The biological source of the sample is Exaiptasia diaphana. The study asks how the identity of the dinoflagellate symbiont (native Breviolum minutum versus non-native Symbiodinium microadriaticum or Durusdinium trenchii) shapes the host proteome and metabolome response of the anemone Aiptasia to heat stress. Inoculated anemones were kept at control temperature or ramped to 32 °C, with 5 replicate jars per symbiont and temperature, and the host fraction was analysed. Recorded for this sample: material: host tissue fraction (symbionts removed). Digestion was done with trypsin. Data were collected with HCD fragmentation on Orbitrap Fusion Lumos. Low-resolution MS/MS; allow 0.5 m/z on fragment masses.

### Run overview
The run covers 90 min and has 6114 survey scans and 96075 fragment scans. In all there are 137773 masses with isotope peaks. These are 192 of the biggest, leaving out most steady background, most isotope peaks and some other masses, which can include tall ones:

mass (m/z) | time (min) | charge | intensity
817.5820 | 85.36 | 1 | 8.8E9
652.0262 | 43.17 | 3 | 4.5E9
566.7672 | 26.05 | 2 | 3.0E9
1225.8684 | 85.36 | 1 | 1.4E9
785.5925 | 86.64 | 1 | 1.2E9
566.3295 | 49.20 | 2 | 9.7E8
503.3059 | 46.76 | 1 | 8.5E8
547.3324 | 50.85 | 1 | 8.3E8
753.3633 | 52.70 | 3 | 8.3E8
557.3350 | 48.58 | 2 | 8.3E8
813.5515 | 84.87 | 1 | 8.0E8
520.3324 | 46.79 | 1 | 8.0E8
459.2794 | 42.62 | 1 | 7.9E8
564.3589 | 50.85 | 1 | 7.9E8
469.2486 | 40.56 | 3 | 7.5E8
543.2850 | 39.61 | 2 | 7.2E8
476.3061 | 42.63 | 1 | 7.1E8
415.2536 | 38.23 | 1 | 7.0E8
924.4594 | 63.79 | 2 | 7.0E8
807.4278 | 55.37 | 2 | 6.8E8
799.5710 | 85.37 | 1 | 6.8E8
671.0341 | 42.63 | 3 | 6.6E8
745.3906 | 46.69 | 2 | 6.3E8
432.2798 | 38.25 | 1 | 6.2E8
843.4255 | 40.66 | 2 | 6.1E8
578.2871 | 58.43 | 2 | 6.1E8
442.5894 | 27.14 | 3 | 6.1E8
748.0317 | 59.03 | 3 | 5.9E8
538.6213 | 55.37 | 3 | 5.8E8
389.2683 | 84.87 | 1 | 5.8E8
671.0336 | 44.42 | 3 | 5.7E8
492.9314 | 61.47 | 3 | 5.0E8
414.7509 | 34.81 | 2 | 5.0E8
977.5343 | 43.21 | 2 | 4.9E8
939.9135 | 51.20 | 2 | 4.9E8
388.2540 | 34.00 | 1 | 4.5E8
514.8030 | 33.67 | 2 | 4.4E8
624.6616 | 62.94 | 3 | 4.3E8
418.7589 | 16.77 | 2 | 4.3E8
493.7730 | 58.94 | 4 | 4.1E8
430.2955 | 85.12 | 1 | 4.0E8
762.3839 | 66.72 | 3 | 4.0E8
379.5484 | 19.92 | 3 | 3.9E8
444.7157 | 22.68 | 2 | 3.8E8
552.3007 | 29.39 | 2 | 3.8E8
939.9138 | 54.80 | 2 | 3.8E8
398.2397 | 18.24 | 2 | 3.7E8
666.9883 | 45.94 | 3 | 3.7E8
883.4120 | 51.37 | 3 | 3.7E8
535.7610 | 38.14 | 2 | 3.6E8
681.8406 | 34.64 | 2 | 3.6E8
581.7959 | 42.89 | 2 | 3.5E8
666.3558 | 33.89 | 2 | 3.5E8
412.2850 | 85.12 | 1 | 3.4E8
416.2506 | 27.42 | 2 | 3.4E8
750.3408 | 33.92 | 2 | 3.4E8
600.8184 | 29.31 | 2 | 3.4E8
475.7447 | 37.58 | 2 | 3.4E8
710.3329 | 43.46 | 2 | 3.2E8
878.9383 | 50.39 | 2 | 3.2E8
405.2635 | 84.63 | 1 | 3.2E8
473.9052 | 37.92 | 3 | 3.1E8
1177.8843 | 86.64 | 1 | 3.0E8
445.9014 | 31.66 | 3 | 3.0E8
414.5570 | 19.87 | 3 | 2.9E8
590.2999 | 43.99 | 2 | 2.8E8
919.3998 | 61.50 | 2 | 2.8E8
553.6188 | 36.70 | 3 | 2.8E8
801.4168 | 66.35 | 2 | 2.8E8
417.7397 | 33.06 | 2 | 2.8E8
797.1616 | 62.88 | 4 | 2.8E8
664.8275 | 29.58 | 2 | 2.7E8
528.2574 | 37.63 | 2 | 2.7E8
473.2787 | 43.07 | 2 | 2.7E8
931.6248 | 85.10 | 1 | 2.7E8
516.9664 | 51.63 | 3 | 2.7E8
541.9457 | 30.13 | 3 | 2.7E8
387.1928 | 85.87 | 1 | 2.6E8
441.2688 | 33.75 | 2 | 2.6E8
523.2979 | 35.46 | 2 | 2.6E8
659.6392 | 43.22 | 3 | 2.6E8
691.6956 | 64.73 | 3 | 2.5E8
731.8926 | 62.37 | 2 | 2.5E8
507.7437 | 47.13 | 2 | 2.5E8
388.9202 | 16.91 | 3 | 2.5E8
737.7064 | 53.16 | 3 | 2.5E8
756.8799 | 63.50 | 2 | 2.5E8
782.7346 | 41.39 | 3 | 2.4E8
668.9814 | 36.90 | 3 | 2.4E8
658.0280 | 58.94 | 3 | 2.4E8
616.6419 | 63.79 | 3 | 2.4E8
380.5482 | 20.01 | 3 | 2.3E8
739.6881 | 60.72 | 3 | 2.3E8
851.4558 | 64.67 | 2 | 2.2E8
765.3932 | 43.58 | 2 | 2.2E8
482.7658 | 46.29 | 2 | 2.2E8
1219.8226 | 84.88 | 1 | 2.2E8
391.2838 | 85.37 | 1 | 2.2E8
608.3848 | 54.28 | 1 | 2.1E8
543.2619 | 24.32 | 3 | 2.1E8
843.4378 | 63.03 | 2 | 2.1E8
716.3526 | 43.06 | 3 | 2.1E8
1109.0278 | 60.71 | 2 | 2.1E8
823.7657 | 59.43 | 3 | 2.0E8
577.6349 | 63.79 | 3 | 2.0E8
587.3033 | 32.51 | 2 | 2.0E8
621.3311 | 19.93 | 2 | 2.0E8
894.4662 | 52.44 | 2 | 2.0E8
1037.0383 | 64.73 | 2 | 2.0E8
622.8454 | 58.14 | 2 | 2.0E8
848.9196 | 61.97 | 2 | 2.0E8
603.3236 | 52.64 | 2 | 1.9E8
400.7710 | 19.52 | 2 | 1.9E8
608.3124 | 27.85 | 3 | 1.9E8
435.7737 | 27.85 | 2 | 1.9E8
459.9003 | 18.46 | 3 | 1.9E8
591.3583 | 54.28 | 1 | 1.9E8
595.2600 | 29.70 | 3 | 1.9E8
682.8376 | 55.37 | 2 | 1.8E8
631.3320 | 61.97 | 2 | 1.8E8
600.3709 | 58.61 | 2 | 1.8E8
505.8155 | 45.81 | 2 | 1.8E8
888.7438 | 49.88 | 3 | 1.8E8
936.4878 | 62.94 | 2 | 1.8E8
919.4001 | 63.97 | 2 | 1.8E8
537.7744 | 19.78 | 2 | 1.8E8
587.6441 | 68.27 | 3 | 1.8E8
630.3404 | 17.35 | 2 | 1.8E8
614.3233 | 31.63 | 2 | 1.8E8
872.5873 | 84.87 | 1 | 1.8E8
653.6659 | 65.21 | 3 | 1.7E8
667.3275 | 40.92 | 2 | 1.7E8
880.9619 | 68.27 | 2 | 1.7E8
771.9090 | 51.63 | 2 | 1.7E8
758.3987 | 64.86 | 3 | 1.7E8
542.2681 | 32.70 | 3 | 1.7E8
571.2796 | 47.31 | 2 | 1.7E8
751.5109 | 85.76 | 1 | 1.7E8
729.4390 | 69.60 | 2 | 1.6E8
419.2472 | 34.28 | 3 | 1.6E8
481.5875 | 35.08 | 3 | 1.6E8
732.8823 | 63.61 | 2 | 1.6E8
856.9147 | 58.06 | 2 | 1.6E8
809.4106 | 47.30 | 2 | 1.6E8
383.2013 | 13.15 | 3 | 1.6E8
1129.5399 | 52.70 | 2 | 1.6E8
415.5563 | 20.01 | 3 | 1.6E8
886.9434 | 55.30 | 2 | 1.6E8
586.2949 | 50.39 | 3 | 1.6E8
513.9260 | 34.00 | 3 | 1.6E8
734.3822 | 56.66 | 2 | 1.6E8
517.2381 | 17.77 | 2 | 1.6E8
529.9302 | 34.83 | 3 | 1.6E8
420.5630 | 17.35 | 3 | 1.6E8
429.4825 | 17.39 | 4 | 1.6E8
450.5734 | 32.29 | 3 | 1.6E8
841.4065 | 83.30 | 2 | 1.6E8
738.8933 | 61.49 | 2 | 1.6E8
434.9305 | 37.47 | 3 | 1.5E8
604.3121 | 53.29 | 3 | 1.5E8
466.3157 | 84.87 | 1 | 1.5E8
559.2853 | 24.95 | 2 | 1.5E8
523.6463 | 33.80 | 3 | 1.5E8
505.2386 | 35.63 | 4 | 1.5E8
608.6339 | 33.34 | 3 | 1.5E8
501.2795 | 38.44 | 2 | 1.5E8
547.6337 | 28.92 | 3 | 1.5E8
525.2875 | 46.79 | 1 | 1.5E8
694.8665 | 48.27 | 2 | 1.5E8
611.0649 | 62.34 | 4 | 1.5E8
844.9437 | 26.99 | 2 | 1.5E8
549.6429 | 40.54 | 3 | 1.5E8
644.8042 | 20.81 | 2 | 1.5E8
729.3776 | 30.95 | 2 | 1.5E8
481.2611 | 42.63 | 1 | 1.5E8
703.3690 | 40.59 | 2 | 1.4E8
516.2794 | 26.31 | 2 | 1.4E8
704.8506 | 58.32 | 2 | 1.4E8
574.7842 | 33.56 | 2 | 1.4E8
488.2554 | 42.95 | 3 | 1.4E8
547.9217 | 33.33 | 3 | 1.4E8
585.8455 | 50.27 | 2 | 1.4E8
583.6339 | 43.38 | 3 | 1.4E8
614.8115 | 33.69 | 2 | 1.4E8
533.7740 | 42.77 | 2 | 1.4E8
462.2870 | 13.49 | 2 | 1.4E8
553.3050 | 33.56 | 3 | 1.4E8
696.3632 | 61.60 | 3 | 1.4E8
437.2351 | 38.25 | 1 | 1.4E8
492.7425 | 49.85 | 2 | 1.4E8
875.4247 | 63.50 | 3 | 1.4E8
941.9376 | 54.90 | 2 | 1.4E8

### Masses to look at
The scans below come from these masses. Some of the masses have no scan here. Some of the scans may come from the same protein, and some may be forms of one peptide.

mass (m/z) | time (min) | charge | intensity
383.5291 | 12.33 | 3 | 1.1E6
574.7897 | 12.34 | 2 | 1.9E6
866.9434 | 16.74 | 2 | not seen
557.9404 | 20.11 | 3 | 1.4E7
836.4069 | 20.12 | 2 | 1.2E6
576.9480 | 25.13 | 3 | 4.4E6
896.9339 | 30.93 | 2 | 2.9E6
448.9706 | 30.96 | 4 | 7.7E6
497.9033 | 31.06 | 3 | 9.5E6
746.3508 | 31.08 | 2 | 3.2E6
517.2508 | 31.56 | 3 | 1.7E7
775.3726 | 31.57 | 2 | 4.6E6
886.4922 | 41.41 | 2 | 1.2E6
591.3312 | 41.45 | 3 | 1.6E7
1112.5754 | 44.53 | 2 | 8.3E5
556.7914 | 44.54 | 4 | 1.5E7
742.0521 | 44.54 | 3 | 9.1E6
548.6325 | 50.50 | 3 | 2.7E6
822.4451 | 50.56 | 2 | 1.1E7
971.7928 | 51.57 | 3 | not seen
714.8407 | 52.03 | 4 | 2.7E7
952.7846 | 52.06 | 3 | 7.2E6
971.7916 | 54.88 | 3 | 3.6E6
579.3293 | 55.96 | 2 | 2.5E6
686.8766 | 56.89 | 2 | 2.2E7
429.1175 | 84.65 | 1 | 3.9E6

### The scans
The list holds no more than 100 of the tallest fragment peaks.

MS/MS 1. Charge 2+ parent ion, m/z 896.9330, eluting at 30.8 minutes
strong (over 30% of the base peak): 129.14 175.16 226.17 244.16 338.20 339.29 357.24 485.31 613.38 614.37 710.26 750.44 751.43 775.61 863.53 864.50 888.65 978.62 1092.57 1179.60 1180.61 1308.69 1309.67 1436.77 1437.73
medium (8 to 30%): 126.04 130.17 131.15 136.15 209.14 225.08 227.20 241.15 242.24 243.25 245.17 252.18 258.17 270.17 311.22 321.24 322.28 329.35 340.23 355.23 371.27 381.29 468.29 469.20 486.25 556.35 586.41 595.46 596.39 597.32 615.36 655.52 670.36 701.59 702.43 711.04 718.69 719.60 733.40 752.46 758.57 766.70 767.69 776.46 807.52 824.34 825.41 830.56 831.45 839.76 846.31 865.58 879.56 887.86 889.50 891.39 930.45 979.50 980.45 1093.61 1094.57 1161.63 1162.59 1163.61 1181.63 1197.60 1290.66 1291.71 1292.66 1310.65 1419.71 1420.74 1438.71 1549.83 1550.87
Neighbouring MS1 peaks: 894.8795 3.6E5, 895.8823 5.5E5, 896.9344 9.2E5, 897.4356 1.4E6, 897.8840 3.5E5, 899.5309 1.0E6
Annotated peaks: y9 1179.60, y6 863.53, y10 1308.69, y10 M+1 1309.67, y4 613.38, b3-H2O 339.29, y3 or b4 485.31, y5 750.44, b2 244.16, b2-H2O 226.17, b3 357.24, y6 M+1 864.50, b12-H2O 1437.73, y11 1436.77, y1 175.16, y12++ 775.61, y8 1092.57, y5 M+1 751.43, y7 978.62, y2 338.20, y13++ 839.76, y11-NH3 1419.71, y8 M+1 1093.61, b11-NH3 or y10-NH3 1291.71, y11-NH3 M+1 1420.74, b4-NH3 or y3-NH3 468.29, b5-NH3 597.32, b11-H2O or y10-H2O 1290.66, y7 M+1 979.50, b10-NH3 1163.61, a3 329.35, b10-H2O or y9-NH3 1162.59, prec-H2O++ 887.86, b5-H2O 596.39, b8 930.45, y2-NH3 321.24, y12 M+1 1550.87, Imm-Y 136.15, a5 586.41, y12 1549.83, y9-H2O 1161.63, y5-NH3 733.40
Rank 1: DKLQESNDLHQFYR, 0.99

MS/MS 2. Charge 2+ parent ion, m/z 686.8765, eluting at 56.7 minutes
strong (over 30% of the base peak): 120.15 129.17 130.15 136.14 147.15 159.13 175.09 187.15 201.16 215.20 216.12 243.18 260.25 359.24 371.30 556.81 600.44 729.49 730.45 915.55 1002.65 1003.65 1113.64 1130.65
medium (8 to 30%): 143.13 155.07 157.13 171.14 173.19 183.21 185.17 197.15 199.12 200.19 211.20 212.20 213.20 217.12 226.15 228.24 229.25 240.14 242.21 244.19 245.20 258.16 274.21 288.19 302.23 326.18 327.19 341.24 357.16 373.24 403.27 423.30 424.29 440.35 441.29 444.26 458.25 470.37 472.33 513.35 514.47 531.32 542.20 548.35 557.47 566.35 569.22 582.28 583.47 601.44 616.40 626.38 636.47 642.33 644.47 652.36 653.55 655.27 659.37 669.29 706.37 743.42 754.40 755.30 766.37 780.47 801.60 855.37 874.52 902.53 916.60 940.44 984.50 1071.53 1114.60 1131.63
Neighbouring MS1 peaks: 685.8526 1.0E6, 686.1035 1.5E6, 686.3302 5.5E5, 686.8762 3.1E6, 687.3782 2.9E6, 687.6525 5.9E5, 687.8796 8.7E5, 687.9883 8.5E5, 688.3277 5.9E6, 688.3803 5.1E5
Annotated peaks: y1-H2O 129.17, a2 215.20, y8 1002.65, b2 243.18, y6 729.49, y7 915.55, Imm-W 159.13, y1 147.15, y2 260.25, y9 1130.65, y8 M+1 1003.65, y5 600.44, b3 371.30, b9 1113.64, y3 359.24, y6 M+1 730.45, y7 M+1 916.60, y4 472.33, y2-H2O 242.21, y9 M+1 1131.63, b4 458.25, b5-H2O 626.38, y5 M+1 601.44, b9 M+1 1114.60, b4-H2O 440.35
Rank 1: LEQSWEQLVIK, 0.99

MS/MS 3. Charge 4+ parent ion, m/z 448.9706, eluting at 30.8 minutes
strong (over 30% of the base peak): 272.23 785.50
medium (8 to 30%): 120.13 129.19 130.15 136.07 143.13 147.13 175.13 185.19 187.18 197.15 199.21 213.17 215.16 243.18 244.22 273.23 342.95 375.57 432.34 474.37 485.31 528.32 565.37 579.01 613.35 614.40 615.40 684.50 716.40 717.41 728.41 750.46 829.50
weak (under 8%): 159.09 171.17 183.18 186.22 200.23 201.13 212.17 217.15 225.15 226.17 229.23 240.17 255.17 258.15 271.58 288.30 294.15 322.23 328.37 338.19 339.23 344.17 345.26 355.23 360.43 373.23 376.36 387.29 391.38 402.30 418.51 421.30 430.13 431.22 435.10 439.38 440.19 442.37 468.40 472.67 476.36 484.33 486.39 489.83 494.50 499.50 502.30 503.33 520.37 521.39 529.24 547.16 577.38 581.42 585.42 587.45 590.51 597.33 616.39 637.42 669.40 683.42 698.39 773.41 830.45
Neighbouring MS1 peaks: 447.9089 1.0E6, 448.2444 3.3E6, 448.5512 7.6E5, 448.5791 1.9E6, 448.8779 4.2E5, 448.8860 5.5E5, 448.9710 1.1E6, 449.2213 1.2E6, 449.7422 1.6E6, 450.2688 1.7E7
Same neutral mass as scan 1, in a different charge state and at about the same time. Shared peaks include scan 1's b2, y1, y2, y4 and y5.
Annotated peaks: y1 175.13, Imm-F 120.13, Imm-Y 136.07, b12++ 728.41, y4 613.35, y3 or b4 485.31, y6++ 432.34, y5 750.46, b4++ or y3++ 243.18, b2 244.22, y2 338.19
Rank 1: DKLQESNDLHQFYR, 0.99

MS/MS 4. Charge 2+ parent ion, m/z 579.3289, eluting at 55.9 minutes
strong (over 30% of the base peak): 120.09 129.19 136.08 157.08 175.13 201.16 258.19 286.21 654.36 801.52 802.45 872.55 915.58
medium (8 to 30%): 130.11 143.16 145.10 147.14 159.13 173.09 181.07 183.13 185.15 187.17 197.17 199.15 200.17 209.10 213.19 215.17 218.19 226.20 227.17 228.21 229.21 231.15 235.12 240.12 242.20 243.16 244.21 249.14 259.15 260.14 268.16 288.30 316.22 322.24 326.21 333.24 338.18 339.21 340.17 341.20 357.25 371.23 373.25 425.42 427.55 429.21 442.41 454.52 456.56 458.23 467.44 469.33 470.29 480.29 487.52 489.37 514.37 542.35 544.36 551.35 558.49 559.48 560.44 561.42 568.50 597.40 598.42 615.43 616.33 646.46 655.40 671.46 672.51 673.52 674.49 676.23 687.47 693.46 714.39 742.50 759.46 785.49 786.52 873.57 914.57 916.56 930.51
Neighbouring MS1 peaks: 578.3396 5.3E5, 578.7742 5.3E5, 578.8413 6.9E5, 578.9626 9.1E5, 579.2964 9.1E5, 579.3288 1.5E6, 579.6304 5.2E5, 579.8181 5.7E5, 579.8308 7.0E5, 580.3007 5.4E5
Annotated peaks: a2 258.19, y8 872.55, b6-NH3 654.36, y1-H2O 129.19, y7 801.52, b2 286.21, y1 147.14, y8 M+1 873.57, b3 357.25, b1 173.09, y4-H2O 469.33, b6-NH3 M+1 655.40, b6 671.46, y2-NH3 243.16, y6 714.39, b2-H2O 268.16, y2-H2O 242.20, y5 615.43, b7 785.49, a1 145.10, y3 373.25
Rank 1: (cam)-DLASVQNLIK, 0.70 / D(cam)LASVQNLIK, 0.15 / something unlisted, 0.15
These differ only in where the modification sits.

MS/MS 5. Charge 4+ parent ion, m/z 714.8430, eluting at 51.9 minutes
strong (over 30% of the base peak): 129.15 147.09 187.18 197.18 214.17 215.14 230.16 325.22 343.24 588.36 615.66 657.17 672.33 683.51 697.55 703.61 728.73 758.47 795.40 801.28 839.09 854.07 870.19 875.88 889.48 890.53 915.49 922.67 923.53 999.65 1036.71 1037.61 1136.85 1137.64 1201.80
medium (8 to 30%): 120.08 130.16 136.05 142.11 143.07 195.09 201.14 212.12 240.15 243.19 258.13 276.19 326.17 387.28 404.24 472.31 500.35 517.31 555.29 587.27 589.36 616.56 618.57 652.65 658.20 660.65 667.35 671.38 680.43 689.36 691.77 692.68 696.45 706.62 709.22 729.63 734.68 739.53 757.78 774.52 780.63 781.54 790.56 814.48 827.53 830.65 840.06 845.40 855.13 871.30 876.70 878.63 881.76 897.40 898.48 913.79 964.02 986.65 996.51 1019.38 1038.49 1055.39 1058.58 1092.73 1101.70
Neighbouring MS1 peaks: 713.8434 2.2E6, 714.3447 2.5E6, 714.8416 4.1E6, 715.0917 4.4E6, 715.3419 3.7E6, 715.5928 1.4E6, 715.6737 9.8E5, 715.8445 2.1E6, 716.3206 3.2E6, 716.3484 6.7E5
Annotated peaks: y22+++ 839.09, y9 1036.71, a2 187.18, y21+++ 801.28, y15++ 854.07, b2 215.14, y5 588.36, y16++ 922.67, y8 889.48, y20++ 1136.85, y1-H2O 129.15, y24+++ 915.49, y8 M+1 890.53, y1 147.09, b3 343.24, y6 703.61, y7 774.52, y17++ 986.65, y14++ 780.63, Imm-F 120.08, y12++ 680.43, y2-H2O 258.13, y2 276.19, y5 M+1 589.36, b9-NH3 996.51, y3 404.24, y4-NH3 500.35, y4 517.31
Rank 1: ITQLEAQTQHFAEEGHFDADALQEK, 0.99

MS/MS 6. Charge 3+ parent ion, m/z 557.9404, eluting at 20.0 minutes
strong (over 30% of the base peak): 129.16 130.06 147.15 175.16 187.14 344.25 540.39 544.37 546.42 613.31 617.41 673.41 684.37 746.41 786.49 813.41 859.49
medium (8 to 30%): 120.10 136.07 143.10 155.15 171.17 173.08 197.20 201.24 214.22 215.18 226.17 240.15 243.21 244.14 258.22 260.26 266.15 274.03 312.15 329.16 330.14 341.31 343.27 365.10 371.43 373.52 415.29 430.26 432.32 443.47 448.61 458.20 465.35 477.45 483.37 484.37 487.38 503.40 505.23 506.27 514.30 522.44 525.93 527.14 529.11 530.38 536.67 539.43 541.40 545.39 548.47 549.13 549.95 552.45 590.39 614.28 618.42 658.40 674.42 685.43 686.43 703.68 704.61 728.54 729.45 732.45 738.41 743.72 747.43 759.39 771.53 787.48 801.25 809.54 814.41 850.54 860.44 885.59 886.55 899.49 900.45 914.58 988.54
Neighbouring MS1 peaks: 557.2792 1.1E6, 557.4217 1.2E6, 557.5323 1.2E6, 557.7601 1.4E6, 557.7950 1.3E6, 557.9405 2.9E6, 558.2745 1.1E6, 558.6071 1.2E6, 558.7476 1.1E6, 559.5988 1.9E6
Annotated peaks: y6 746.41, b7 813.41, y5 617.41, y4 546.42, b6 684.37, y7 859.49, y1 175.16, b5 613.31, b7 M+1 814.41, y6 M+1 747.43, Imm-F 120.10, y7++ 430.26, y5 M+1 618.42, b4 484.37, y8 988.54, y9++ 530.38, b2 266.15, y3 432.32, b6 M+1 685.43, y7 M+1 860.44, b5 M+1 614.28, y3-NH3 415.29
Rank 1: HQAFEAEIEANKER, 0.99

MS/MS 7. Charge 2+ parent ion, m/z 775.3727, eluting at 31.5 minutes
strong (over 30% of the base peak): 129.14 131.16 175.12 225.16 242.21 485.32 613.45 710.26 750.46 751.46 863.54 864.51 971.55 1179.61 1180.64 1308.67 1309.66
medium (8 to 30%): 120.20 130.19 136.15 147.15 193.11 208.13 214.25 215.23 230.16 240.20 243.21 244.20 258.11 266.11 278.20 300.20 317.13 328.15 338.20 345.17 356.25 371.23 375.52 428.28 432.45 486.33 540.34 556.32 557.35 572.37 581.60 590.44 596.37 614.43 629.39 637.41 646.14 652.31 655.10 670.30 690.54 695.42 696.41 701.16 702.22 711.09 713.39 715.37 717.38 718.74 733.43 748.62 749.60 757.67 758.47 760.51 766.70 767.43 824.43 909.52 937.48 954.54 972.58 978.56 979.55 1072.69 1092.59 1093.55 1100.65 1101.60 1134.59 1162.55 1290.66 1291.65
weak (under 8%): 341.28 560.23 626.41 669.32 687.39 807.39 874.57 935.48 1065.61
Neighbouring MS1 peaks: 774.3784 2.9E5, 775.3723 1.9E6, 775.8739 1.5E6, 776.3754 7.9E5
Compared with scan 1, the neutral mass is about 243.12 Da lighter. Recurring here: that scan's y2, y4, y5, y6, y7, y8, y9 and y10. Moved by the same mass: scan 1's b8 to 687.39 (b6 here).
Annotated peaks: y10 1308.67, y5 750.46, y9 1179.61, y6 863.54, b2 242.21, y4 613.45, y10 M+1 1309.66, y3 485.32, y1 175.12, y9 M+1 1180.64, b2-NH3 225.16, y6 M+1 864.51, y5 M+1 751.46, y7 978.56, y8 1092.59, y2 338.20, y8 M+1 1093.55, y10++ 655.10, Imm-Y 136.15, prec-H2O++ 766.70, b3 371.23, y7 M+1 979.55, y9++ 590.44, y10-H2O 1290.66, y3 M+1 486.33, y4 M+1 614.43, y6++ 432.45, y5-NH3 733.43, y9-NH3 1162.55, Imm-F 120.20, b8 937.48, a2 214.25, a8 909.52, b6-NH3 670.30, b5 572.37, y4-NH3 596.37, b6-H2O 669.32, b9 1065.61, b6 687.39
Rank 1: LQESNDLHQFYR, 0.99

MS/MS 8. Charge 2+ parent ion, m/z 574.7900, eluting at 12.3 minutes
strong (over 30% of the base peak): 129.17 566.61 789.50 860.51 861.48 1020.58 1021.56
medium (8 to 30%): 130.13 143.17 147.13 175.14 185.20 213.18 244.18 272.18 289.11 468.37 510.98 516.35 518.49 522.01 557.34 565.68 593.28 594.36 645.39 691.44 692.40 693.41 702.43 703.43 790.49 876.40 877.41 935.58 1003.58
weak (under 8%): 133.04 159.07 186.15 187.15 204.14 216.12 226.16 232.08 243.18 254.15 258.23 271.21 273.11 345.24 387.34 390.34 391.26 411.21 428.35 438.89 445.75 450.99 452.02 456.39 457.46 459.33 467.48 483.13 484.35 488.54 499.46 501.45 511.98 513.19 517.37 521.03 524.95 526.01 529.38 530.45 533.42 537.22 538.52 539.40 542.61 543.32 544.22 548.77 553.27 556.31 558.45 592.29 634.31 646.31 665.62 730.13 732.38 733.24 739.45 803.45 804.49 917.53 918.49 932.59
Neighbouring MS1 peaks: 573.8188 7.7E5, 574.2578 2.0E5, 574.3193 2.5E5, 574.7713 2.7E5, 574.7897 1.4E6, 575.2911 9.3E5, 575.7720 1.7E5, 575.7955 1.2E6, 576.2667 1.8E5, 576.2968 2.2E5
Annotated peaks: y9 1020.58, y8 860.51, y9 M+1 1021.56, y8 M+1 861.48, y7 789.50, b2-NH3 272.18, y1 175.14, y4 516.35, y7 M+1 790.49, prec-H2O++ 565.68, b2 289.11, y9++ 510.98, y9-NH3 1003.58, y5 645.39, y6 732.38, y4 M+1 517.37, y3 387.34, b2-H2O 271.21
Rank 1: KC(cam)AGSEEIVR, 0.99

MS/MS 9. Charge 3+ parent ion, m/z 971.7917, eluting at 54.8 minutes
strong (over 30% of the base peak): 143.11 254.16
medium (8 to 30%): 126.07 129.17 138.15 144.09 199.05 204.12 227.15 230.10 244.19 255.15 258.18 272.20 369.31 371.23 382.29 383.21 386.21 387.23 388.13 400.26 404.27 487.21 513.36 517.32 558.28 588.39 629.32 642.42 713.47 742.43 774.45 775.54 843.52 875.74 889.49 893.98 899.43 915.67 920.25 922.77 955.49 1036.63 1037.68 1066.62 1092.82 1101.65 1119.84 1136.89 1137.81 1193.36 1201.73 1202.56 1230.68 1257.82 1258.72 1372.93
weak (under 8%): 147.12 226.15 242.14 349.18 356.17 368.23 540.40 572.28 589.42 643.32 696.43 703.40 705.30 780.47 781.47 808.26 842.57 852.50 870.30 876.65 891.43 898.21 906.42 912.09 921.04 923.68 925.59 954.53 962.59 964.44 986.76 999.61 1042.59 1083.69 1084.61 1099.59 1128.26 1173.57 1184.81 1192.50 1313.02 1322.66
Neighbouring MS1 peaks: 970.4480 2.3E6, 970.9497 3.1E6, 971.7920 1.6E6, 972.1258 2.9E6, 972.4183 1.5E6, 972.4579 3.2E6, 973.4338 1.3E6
Compared with scan 5, the neutral mass is about 57.01 Da heavier. Recurring here: that scan's y6, y7, y8, y9, y14++, y16++, y17++ and y20++. Shifted by that mass: scan 5's b2 to 272.20, b3 to 400.26.
Annotated peaks: a1 143.11, b2-H2O 254.16, y20++ 1136.89, y5 588.39, b3-H2O 382.29, y16++ 922.77, y22++ 1257.82, y8 889.49, b2 272.20, b3 400.26, y9 1036.63, a2 244.19, y7 774.45, y1-H2O 129.17, y3-H2O 386.21, b6 713.47, y3 404.27, y2-H2O 258.18, y4 517.32, y7 M+1 775.54, y11 1230.68, b5 642.42, b4 513.36, y17++ 986.76, y10 1173.57, y5 M+1 589.42, y14++ 780.47, a9 1042.59, y6 703.40, b8-NH3 925.59, b14++ 842.57, b6-NH3 696.43, y1 147.12
Rank 1: (cam)-ITQLEAQTQHFAEEGHFDADALQEK, 0.70 / something unlisted, 0.30

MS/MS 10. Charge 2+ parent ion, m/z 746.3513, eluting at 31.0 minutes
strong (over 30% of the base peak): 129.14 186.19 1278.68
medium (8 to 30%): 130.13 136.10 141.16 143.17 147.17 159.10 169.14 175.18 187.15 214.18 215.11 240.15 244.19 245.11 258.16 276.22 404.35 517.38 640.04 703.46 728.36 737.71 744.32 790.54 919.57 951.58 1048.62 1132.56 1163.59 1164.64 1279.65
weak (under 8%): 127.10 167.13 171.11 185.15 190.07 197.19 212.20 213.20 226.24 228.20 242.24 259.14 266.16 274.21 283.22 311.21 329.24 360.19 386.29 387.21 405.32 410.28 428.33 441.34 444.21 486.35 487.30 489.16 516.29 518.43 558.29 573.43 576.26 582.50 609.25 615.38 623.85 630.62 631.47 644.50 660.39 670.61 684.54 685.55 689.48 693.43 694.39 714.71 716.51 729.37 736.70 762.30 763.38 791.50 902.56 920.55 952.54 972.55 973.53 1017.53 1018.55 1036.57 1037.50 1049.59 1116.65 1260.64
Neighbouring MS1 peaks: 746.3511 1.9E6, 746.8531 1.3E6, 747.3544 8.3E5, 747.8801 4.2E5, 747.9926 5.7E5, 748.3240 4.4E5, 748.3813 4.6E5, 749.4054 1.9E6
Annotated peaks: a2 186.19, y10 1278.68, y1-H2O 129.14, y3 404.35, y10 M+1 1279.65, b2 214.18, y6 790.54, y4 517.38, y9 1163.59, y2-H2O 258.16, y2 276.22, y1 147.17, y7 919.57, y10++ 640.04, y8 1048.62, y5 703.46, Imm-W 159.10, prec-H2O++ 737.71, y9 M+1 1164.64, y6 M+1 791.50, y5-H2O 685.55, b3-H2O 311.21, b2-NH3 197.19, y7 M+1 920.55, y3-H2O 386.29, y10-H2O 1260.64, y8 M+1 1049.59, y4 M+1 518.43, b4 444.21, b3 329.24, y7-NH3 902.56, y3 M+1 405.32
Rank 1: NVDDEESWIKEK, 0.99

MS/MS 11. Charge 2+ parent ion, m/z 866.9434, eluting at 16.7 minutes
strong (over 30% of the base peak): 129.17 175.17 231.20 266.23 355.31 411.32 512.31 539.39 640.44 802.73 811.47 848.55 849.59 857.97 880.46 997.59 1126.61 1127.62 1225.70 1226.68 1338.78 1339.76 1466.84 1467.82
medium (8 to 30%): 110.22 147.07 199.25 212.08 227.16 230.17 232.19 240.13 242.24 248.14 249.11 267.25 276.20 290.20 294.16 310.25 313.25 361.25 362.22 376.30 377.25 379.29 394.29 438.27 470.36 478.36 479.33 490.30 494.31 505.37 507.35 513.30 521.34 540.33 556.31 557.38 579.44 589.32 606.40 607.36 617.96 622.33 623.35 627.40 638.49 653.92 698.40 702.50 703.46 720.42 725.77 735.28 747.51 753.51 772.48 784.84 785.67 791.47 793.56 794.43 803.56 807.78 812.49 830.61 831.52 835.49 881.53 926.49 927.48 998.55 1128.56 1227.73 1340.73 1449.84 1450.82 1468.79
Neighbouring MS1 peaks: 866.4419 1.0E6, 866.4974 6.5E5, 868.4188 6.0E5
Annotated peaks: y14++ 802.73, b2 266.23, y10 1126.61, y11 1225.70, y7 811.47, y12 1338.78, y12 M+1 1339.76, y9 997.59, y10 M+1 1127.62, y11 M+1 1226.68, y1 175.17, y13 1466.84, y13 M+1 1467.82, y7 M+1 812.49, b3-H2O 376.30, y9 M+1 998.55, y6 698.40, b3 394.29, y8 926.49, y2 290.20, y5 627.40, y4 556.31, Imm-H 110.22, b5 606.40, b4-NH3 or y9-H2O++ 490.30, b4 507.35
Rank 1: KHQLVEADIAAHEDR as its M+1 isotope, 0.99

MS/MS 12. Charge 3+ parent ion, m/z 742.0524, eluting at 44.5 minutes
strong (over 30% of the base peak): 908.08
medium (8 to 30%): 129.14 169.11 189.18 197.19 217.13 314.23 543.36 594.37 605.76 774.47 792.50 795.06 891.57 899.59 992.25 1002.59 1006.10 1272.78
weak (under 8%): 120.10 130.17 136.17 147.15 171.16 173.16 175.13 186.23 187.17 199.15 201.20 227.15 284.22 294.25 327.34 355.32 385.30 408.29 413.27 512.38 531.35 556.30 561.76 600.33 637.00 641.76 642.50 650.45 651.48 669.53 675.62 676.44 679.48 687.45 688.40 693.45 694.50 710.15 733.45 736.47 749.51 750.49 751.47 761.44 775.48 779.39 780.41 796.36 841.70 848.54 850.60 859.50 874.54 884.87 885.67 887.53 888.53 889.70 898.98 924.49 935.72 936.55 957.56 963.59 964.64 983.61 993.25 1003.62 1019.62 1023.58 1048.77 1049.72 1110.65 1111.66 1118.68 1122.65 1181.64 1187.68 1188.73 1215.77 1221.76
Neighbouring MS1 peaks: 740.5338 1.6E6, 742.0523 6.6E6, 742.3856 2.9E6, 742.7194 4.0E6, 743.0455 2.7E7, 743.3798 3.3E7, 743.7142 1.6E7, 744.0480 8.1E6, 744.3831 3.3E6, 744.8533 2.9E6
Annotated peaks: y7 774.47, y9 1002.59, y11++ 594.37, y18++ 992.25, b5 543.36, y8 887.53, y6 687.45, y7 M+1 775.48, y9 M+1 1003.62, y11 1187.68, y1 175.13, y13++ 733.45, b8 874.54, y8 M+1 888.53, b3 355.32, y6 M+1 688.40, y11 M+1 1188.73, y3-NH3 385.30, Imm-Y 136.17, y4 531.35, a3 327.34
Rank 1: KLLTSSEDYGKDLSGVENLR, 0.99

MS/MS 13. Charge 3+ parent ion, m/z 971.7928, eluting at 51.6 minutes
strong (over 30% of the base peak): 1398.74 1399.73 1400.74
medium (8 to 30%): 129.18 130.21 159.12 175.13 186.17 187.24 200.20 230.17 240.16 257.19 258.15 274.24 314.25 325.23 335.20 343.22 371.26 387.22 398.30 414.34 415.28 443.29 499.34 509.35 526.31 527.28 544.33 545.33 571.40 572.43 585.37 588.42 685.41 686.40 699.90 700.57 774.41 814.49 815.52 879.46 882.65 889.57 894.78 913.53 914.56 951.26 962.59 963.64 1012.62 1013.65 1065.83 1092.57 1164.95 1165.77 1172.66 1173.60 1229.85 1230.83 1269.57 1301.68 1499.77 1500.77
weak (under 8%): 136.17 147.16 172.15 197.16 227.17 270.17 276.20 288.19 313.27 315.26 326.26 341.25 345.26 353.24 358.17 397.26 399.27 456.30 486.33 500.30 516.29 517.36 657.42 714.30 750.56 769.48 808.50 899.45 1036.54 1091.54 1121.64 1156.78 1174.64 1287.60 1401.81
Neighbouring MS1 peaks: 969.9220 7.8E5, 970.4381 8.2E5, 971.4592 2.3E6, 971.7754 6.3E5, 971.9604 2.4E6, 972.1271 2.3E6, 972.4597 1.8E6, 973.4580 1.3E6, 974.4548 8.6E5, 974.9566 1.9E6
Relative to scan 5, this peptide measures about 57.01 Da heavier. Recurring here: that scan's b3, y1, y2, y5, y7, y8 and y9. Moved by the same mass, divided by the ion's charge: that scan's y15++ to 882.65, y16++ to 951.26, y20++ to 1164.95.
Annotated peaks: y5-NH3 571.40, y1-H2O 129.18, y3-NH3 387.22, b3-H2O 325.23, y21++ 1229.85, y15++ 882.65, y11-H2O or a11 1269.57, y16++ 951.26, b3 343.22, y5 588.42, b5 585.37, y20++ 1164.95, y18++ 1065.83, y8 889.57, a2 187.24, y4-H2O 499.34, y7 774.41, y9 1036.54, y1 147.16, y2 276.20, b4 456.30, b2-H2O 197.16, y11 1287.60
Rank 1: ITQLEAQTQHFAEEGH(cam)FDADALQEK, 0.55 / ITQLEAQTQHFAEE(cam)GHFDADALQEK, 0.05 / ITQLEAQTQH(cam)FAEEGHFDADALQEK, 0.05 / something unlisted, 0.35
These differ only in where the modification sits.

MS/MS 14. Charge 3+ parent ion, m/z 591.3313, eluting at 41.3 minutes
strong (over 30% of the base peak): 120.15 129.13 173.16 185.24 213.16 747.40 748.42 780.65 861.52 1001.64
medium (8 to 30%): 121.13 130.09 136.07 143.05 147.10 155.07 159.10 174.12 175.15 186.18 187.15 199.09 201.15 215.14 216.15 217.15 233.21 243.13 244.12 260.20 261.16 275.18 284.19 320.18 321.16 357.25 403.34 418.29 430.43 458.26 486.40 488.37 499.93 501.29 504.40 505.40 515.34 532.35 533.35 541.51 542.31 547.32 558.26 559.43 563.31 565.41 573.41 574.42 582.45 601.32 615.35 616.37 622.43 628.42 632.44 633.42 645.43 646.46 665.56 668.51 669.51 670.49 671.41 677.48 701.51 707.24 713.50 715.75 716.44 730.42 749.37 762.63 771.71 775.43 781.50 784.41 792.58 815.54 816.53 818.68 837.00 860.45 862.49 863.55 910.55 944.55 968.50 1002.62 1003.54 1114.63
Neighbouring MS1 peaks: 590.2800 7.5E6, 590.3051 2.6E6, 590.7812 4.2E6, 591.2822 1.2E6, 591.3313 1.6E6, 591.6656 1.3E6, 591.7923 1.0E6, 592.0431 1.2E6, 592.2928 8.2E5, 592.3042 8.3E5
Annotated peaks: a2 185.24, y9 1001.64, y14++ 780.65, b2 213.16, y1-H2O 129.13, y1 147.10, y9 M+1 1002.62, y7 815.54, y12++ 665.56, y15++ 837.00, y9++ 501.29, y2 275.18, y4 532.35, y5 645.43, y10 1114.63, y7 M+1 816.53, y8 944.55, y3 403.34
Rank 1: VLETTNLGEGLIEQKK, 0.99

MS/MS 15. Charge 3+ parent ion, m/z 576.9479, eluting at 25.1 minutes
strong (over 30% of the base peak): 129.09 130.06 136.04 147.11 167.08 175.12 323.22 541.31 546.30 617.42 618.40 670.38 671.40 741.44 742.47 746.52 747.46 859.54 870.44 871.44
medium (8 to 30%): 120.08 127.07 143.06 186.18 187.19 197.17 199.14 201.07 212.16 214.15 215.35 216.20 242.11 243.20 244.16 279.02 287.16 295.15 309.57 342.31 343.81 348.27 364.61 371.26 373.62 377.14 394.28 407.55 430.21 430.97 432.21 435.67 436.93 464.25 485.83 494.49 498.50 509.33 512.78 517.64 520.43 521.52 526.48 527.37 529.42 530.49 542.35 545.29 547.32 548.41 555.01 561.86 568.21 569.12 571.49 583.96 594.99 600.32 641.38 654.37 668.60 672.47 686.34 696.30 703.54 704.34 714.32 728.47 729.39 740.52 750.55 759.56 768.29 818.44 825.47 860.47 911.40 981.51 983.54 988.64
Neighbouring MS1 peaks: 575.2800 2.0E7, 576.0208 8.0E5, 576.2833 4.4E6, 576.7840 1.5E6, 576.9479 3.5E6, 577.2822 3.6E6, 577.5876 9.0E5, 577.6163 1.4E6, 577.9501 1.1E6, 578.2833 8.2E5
Against scan 6, this peptide measures about 57.02 Da heavier. The peaks in common include scan 6's y1, y4, y5, y6, y7, y7++ and y8. Moved by the same mass: scan 6's b2 to 323.22, b4 to 541.31, b5 to 670.38, b6 to 741.44, b7 to 870.44.
Annotated peaks: y6 746.52, y5 617.42, b7 870.44, b6 741.44, b5 670.38, y7 859.54, a1 167.08, y4 546.30, y6 M+1 747.46, b2 323.22, y1 175.12, b7 M+1 871.44, b5 M+1 671.40, b6 M+1 742.47, b4 541.31, y5 M+1 618.40, Imm-F 120.08, y4 M+1 547.32, y7 M+1 860.47, y8 988.64, y10++ 594.99, y11++ 668.60, b3 394.28, y6-H2O 728.47, b6++ 371.26, b8 983.54, y7++ 430.21, b7++ 435.67
Rank 1: H(cam)QAFEAEIEANKER, 0.75 / (cam)-HQAFEAEIEANKER, 0.10 / something unlisted, 0.15
These differ only in where the modification sits.

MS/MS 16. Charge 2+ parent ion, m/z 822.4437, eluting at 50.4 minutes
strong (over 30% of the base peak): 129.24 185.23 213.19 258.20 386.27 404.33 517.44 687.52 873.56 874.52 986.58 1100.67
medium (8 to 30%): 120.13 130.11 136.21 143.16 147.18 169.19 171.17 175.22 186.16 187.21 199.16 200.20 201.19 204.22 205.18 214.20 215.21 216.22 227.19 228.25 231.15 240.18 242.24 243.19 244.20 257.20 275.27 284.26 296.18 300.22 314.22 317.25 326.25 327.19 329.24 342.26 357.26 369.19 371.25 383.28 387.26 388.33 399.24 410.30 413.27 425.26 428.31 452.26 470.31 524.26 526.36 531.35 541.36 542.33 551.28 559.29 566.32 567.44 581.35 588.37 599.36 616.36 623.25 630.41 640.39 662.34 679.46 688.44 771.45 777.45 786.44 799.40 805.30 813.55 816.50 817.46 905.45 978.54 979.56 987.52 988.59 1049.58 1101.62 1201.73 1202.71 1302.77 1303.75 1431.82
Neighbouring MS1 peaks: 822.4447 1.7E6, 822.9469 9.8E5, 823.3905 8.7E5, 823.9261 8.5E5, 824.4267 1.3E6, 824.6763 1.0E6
Compared with scan 14, the neutral mass is about 128.10 Da lighter. Shared peaks include scan 14's b2 and y1. Moved by the same mass: that scan's y3 to 275.27 (y2 here), y4 to 404.33 (y3 here), y5 to 517.44 (y4 here), y7 to 687.52 (y6 here), y8 to 816.50 (y7 here).
Annotated peaks: y8 873.56, a2 185.23, b2 213.19, y1-H2O 129.24, y6 687.52, y8 M+1 874.52, y3-H2O 386.27, y4 517.44, y10 1100.67, y2-NH3 258.20, y3 404.33, y9 986.58, y11 1201.73, y12 1302.77, y1 147.18, y10 M+1 1101.62, b3 342.26, y2 275.27, y7 816.50, y2-H2O 257.20, y6 M+1 688.44, y13 1431.82, y9 M+1 987.52, b5-H2O 526.36, b7 771.45, a3 314.22, y11 M+1 1202.71, y5 630.41, prec-H2O++ 813.55, b4-H2O 425.26, y12 M+1 1303.75, y7 M+1 817.46, b6-H2O 640.39
Rank 1: VLETTNLGEGLIEQK, 0.99

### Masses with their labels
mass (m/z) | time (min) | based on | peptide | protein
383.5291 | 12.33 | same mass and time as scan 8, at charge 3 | KC(cam)AGSEEIVR | Spectrin alpha chain (A0A913XIN2)
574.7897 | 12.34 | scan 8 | KC(cam)AGSEEIVR | Spectrin alpha chain (A0A913XIN2)
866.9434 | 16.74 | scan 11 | KHQLVEADIAAHEDR as its M+1 isotope | Spectrin alpha chain (A0A913XIN2)
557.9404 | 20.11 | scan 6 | HQAFEAEIEANKER | Spectrin alpha chain (A0A913XIN2)
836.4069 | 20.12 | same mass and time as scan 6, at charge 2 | HQAFEAEIEANKER | Spectrin alpha chain (A0A913XIN2)
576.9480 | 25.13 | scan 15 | H(cam)QAFEAEIEANKER (site uncertain) | Spectrin alpha chain (A0A913XIN2)
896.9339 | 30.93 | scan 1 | DKLQESNDLHQFYR | Spectrin alpha chain (A0A913XIN2)
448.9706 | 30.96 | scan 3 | DKLQESNDLHQFYR | Spectrin alpha chain (A0A913XIN2)
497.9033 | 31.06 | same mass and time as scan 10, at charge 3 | NVDDEESWIKEK | Spectrin alpha chain (A0A913XIN2)
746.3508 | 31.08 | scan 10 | NVDDEESWIKEK | Spectrin alpha chain (A0A913XIN2)
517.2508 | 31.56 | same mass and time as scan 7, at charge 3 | LQESNDLHQFYR | Spectrin alpha chain (A0A913XIN2)
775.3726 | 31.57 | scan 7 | LQESNDLHQFYR | Spectrin alpha chain (A0A913XIN2)
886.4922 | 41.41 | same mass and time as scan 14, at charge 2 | VLETTNLGEGLIEQKK | Spectrin alpha chain (A0A913XIN2)
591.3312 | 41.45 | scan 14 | VLETTNLGEGLIEQKK | Spectrin alpha chain (A0A913XIN2)
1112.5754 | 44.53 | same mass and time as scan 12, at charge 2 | KLLTSSEDYGKDLSGVENLR | Spectrin alpha chain (A0A913XIN2)
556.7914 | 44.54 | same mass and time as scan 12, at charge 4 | KLLTSSEDYGKDLSGVENLR | Spectrin alpha chain (A0A913XIN2)
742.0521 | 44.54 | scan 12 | KLLTSSEDYGKDLSGVENLR | Spectrin alpha chain (A0A913XIN2)
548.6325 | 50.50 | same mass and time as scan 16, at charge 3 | VLETTNLGEGLIEQK | Spectrin alpha chain (A0A913XIN2)
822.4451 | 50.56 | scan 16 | VLETTNLGEGLIEQK | Spectrin alpha chain (A0A913XIN2)
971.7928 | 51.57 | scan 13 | ITQLEAQTQHFAEEGH(cam)FDADALQEK (uncertain) | Spectrin alpha chain (A0A913XIN2), if the peptide is right
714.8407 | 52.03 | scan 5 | ITQLEAQTQHFAEEGHFDADALQEK | Spectrin alpha chain (A0A913XIN2)
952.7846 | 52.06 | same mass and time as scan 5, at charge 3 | ITQLEAQTQHFAEEGHFDADALQEK | Spectrin alpha chain (A0A913XIN2)
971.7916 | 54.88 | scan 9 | (cam)-ITQLEAQTQHFAEEGHFDADALQEK (uncertain) | Spectrin alpha chain (A0A913XIN2), if the peptide is right
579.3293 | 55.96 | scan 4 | (cam)-DLASVQNLIK (site uncertain) | Spectrin alpha chain (A0A913XIN2)
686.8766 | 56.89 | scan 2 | LEQSWEQLVIK | Spectrin alpha chain (A0A913XIN2)
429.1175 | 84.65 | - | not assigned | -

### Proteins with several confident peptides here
- Scans 1, 2, 3, 4, 5, 6, 7, 8, 10, 11, 12, 14, 15 and 16: 12 peptides of Spectrin alpha chain (A0A913XIN2). These scans cover residues 1538-1576, 1582-1592, 1635-1684 and 1704-1749 of its 2413 residues. Scans 9 and 13 may belong here too.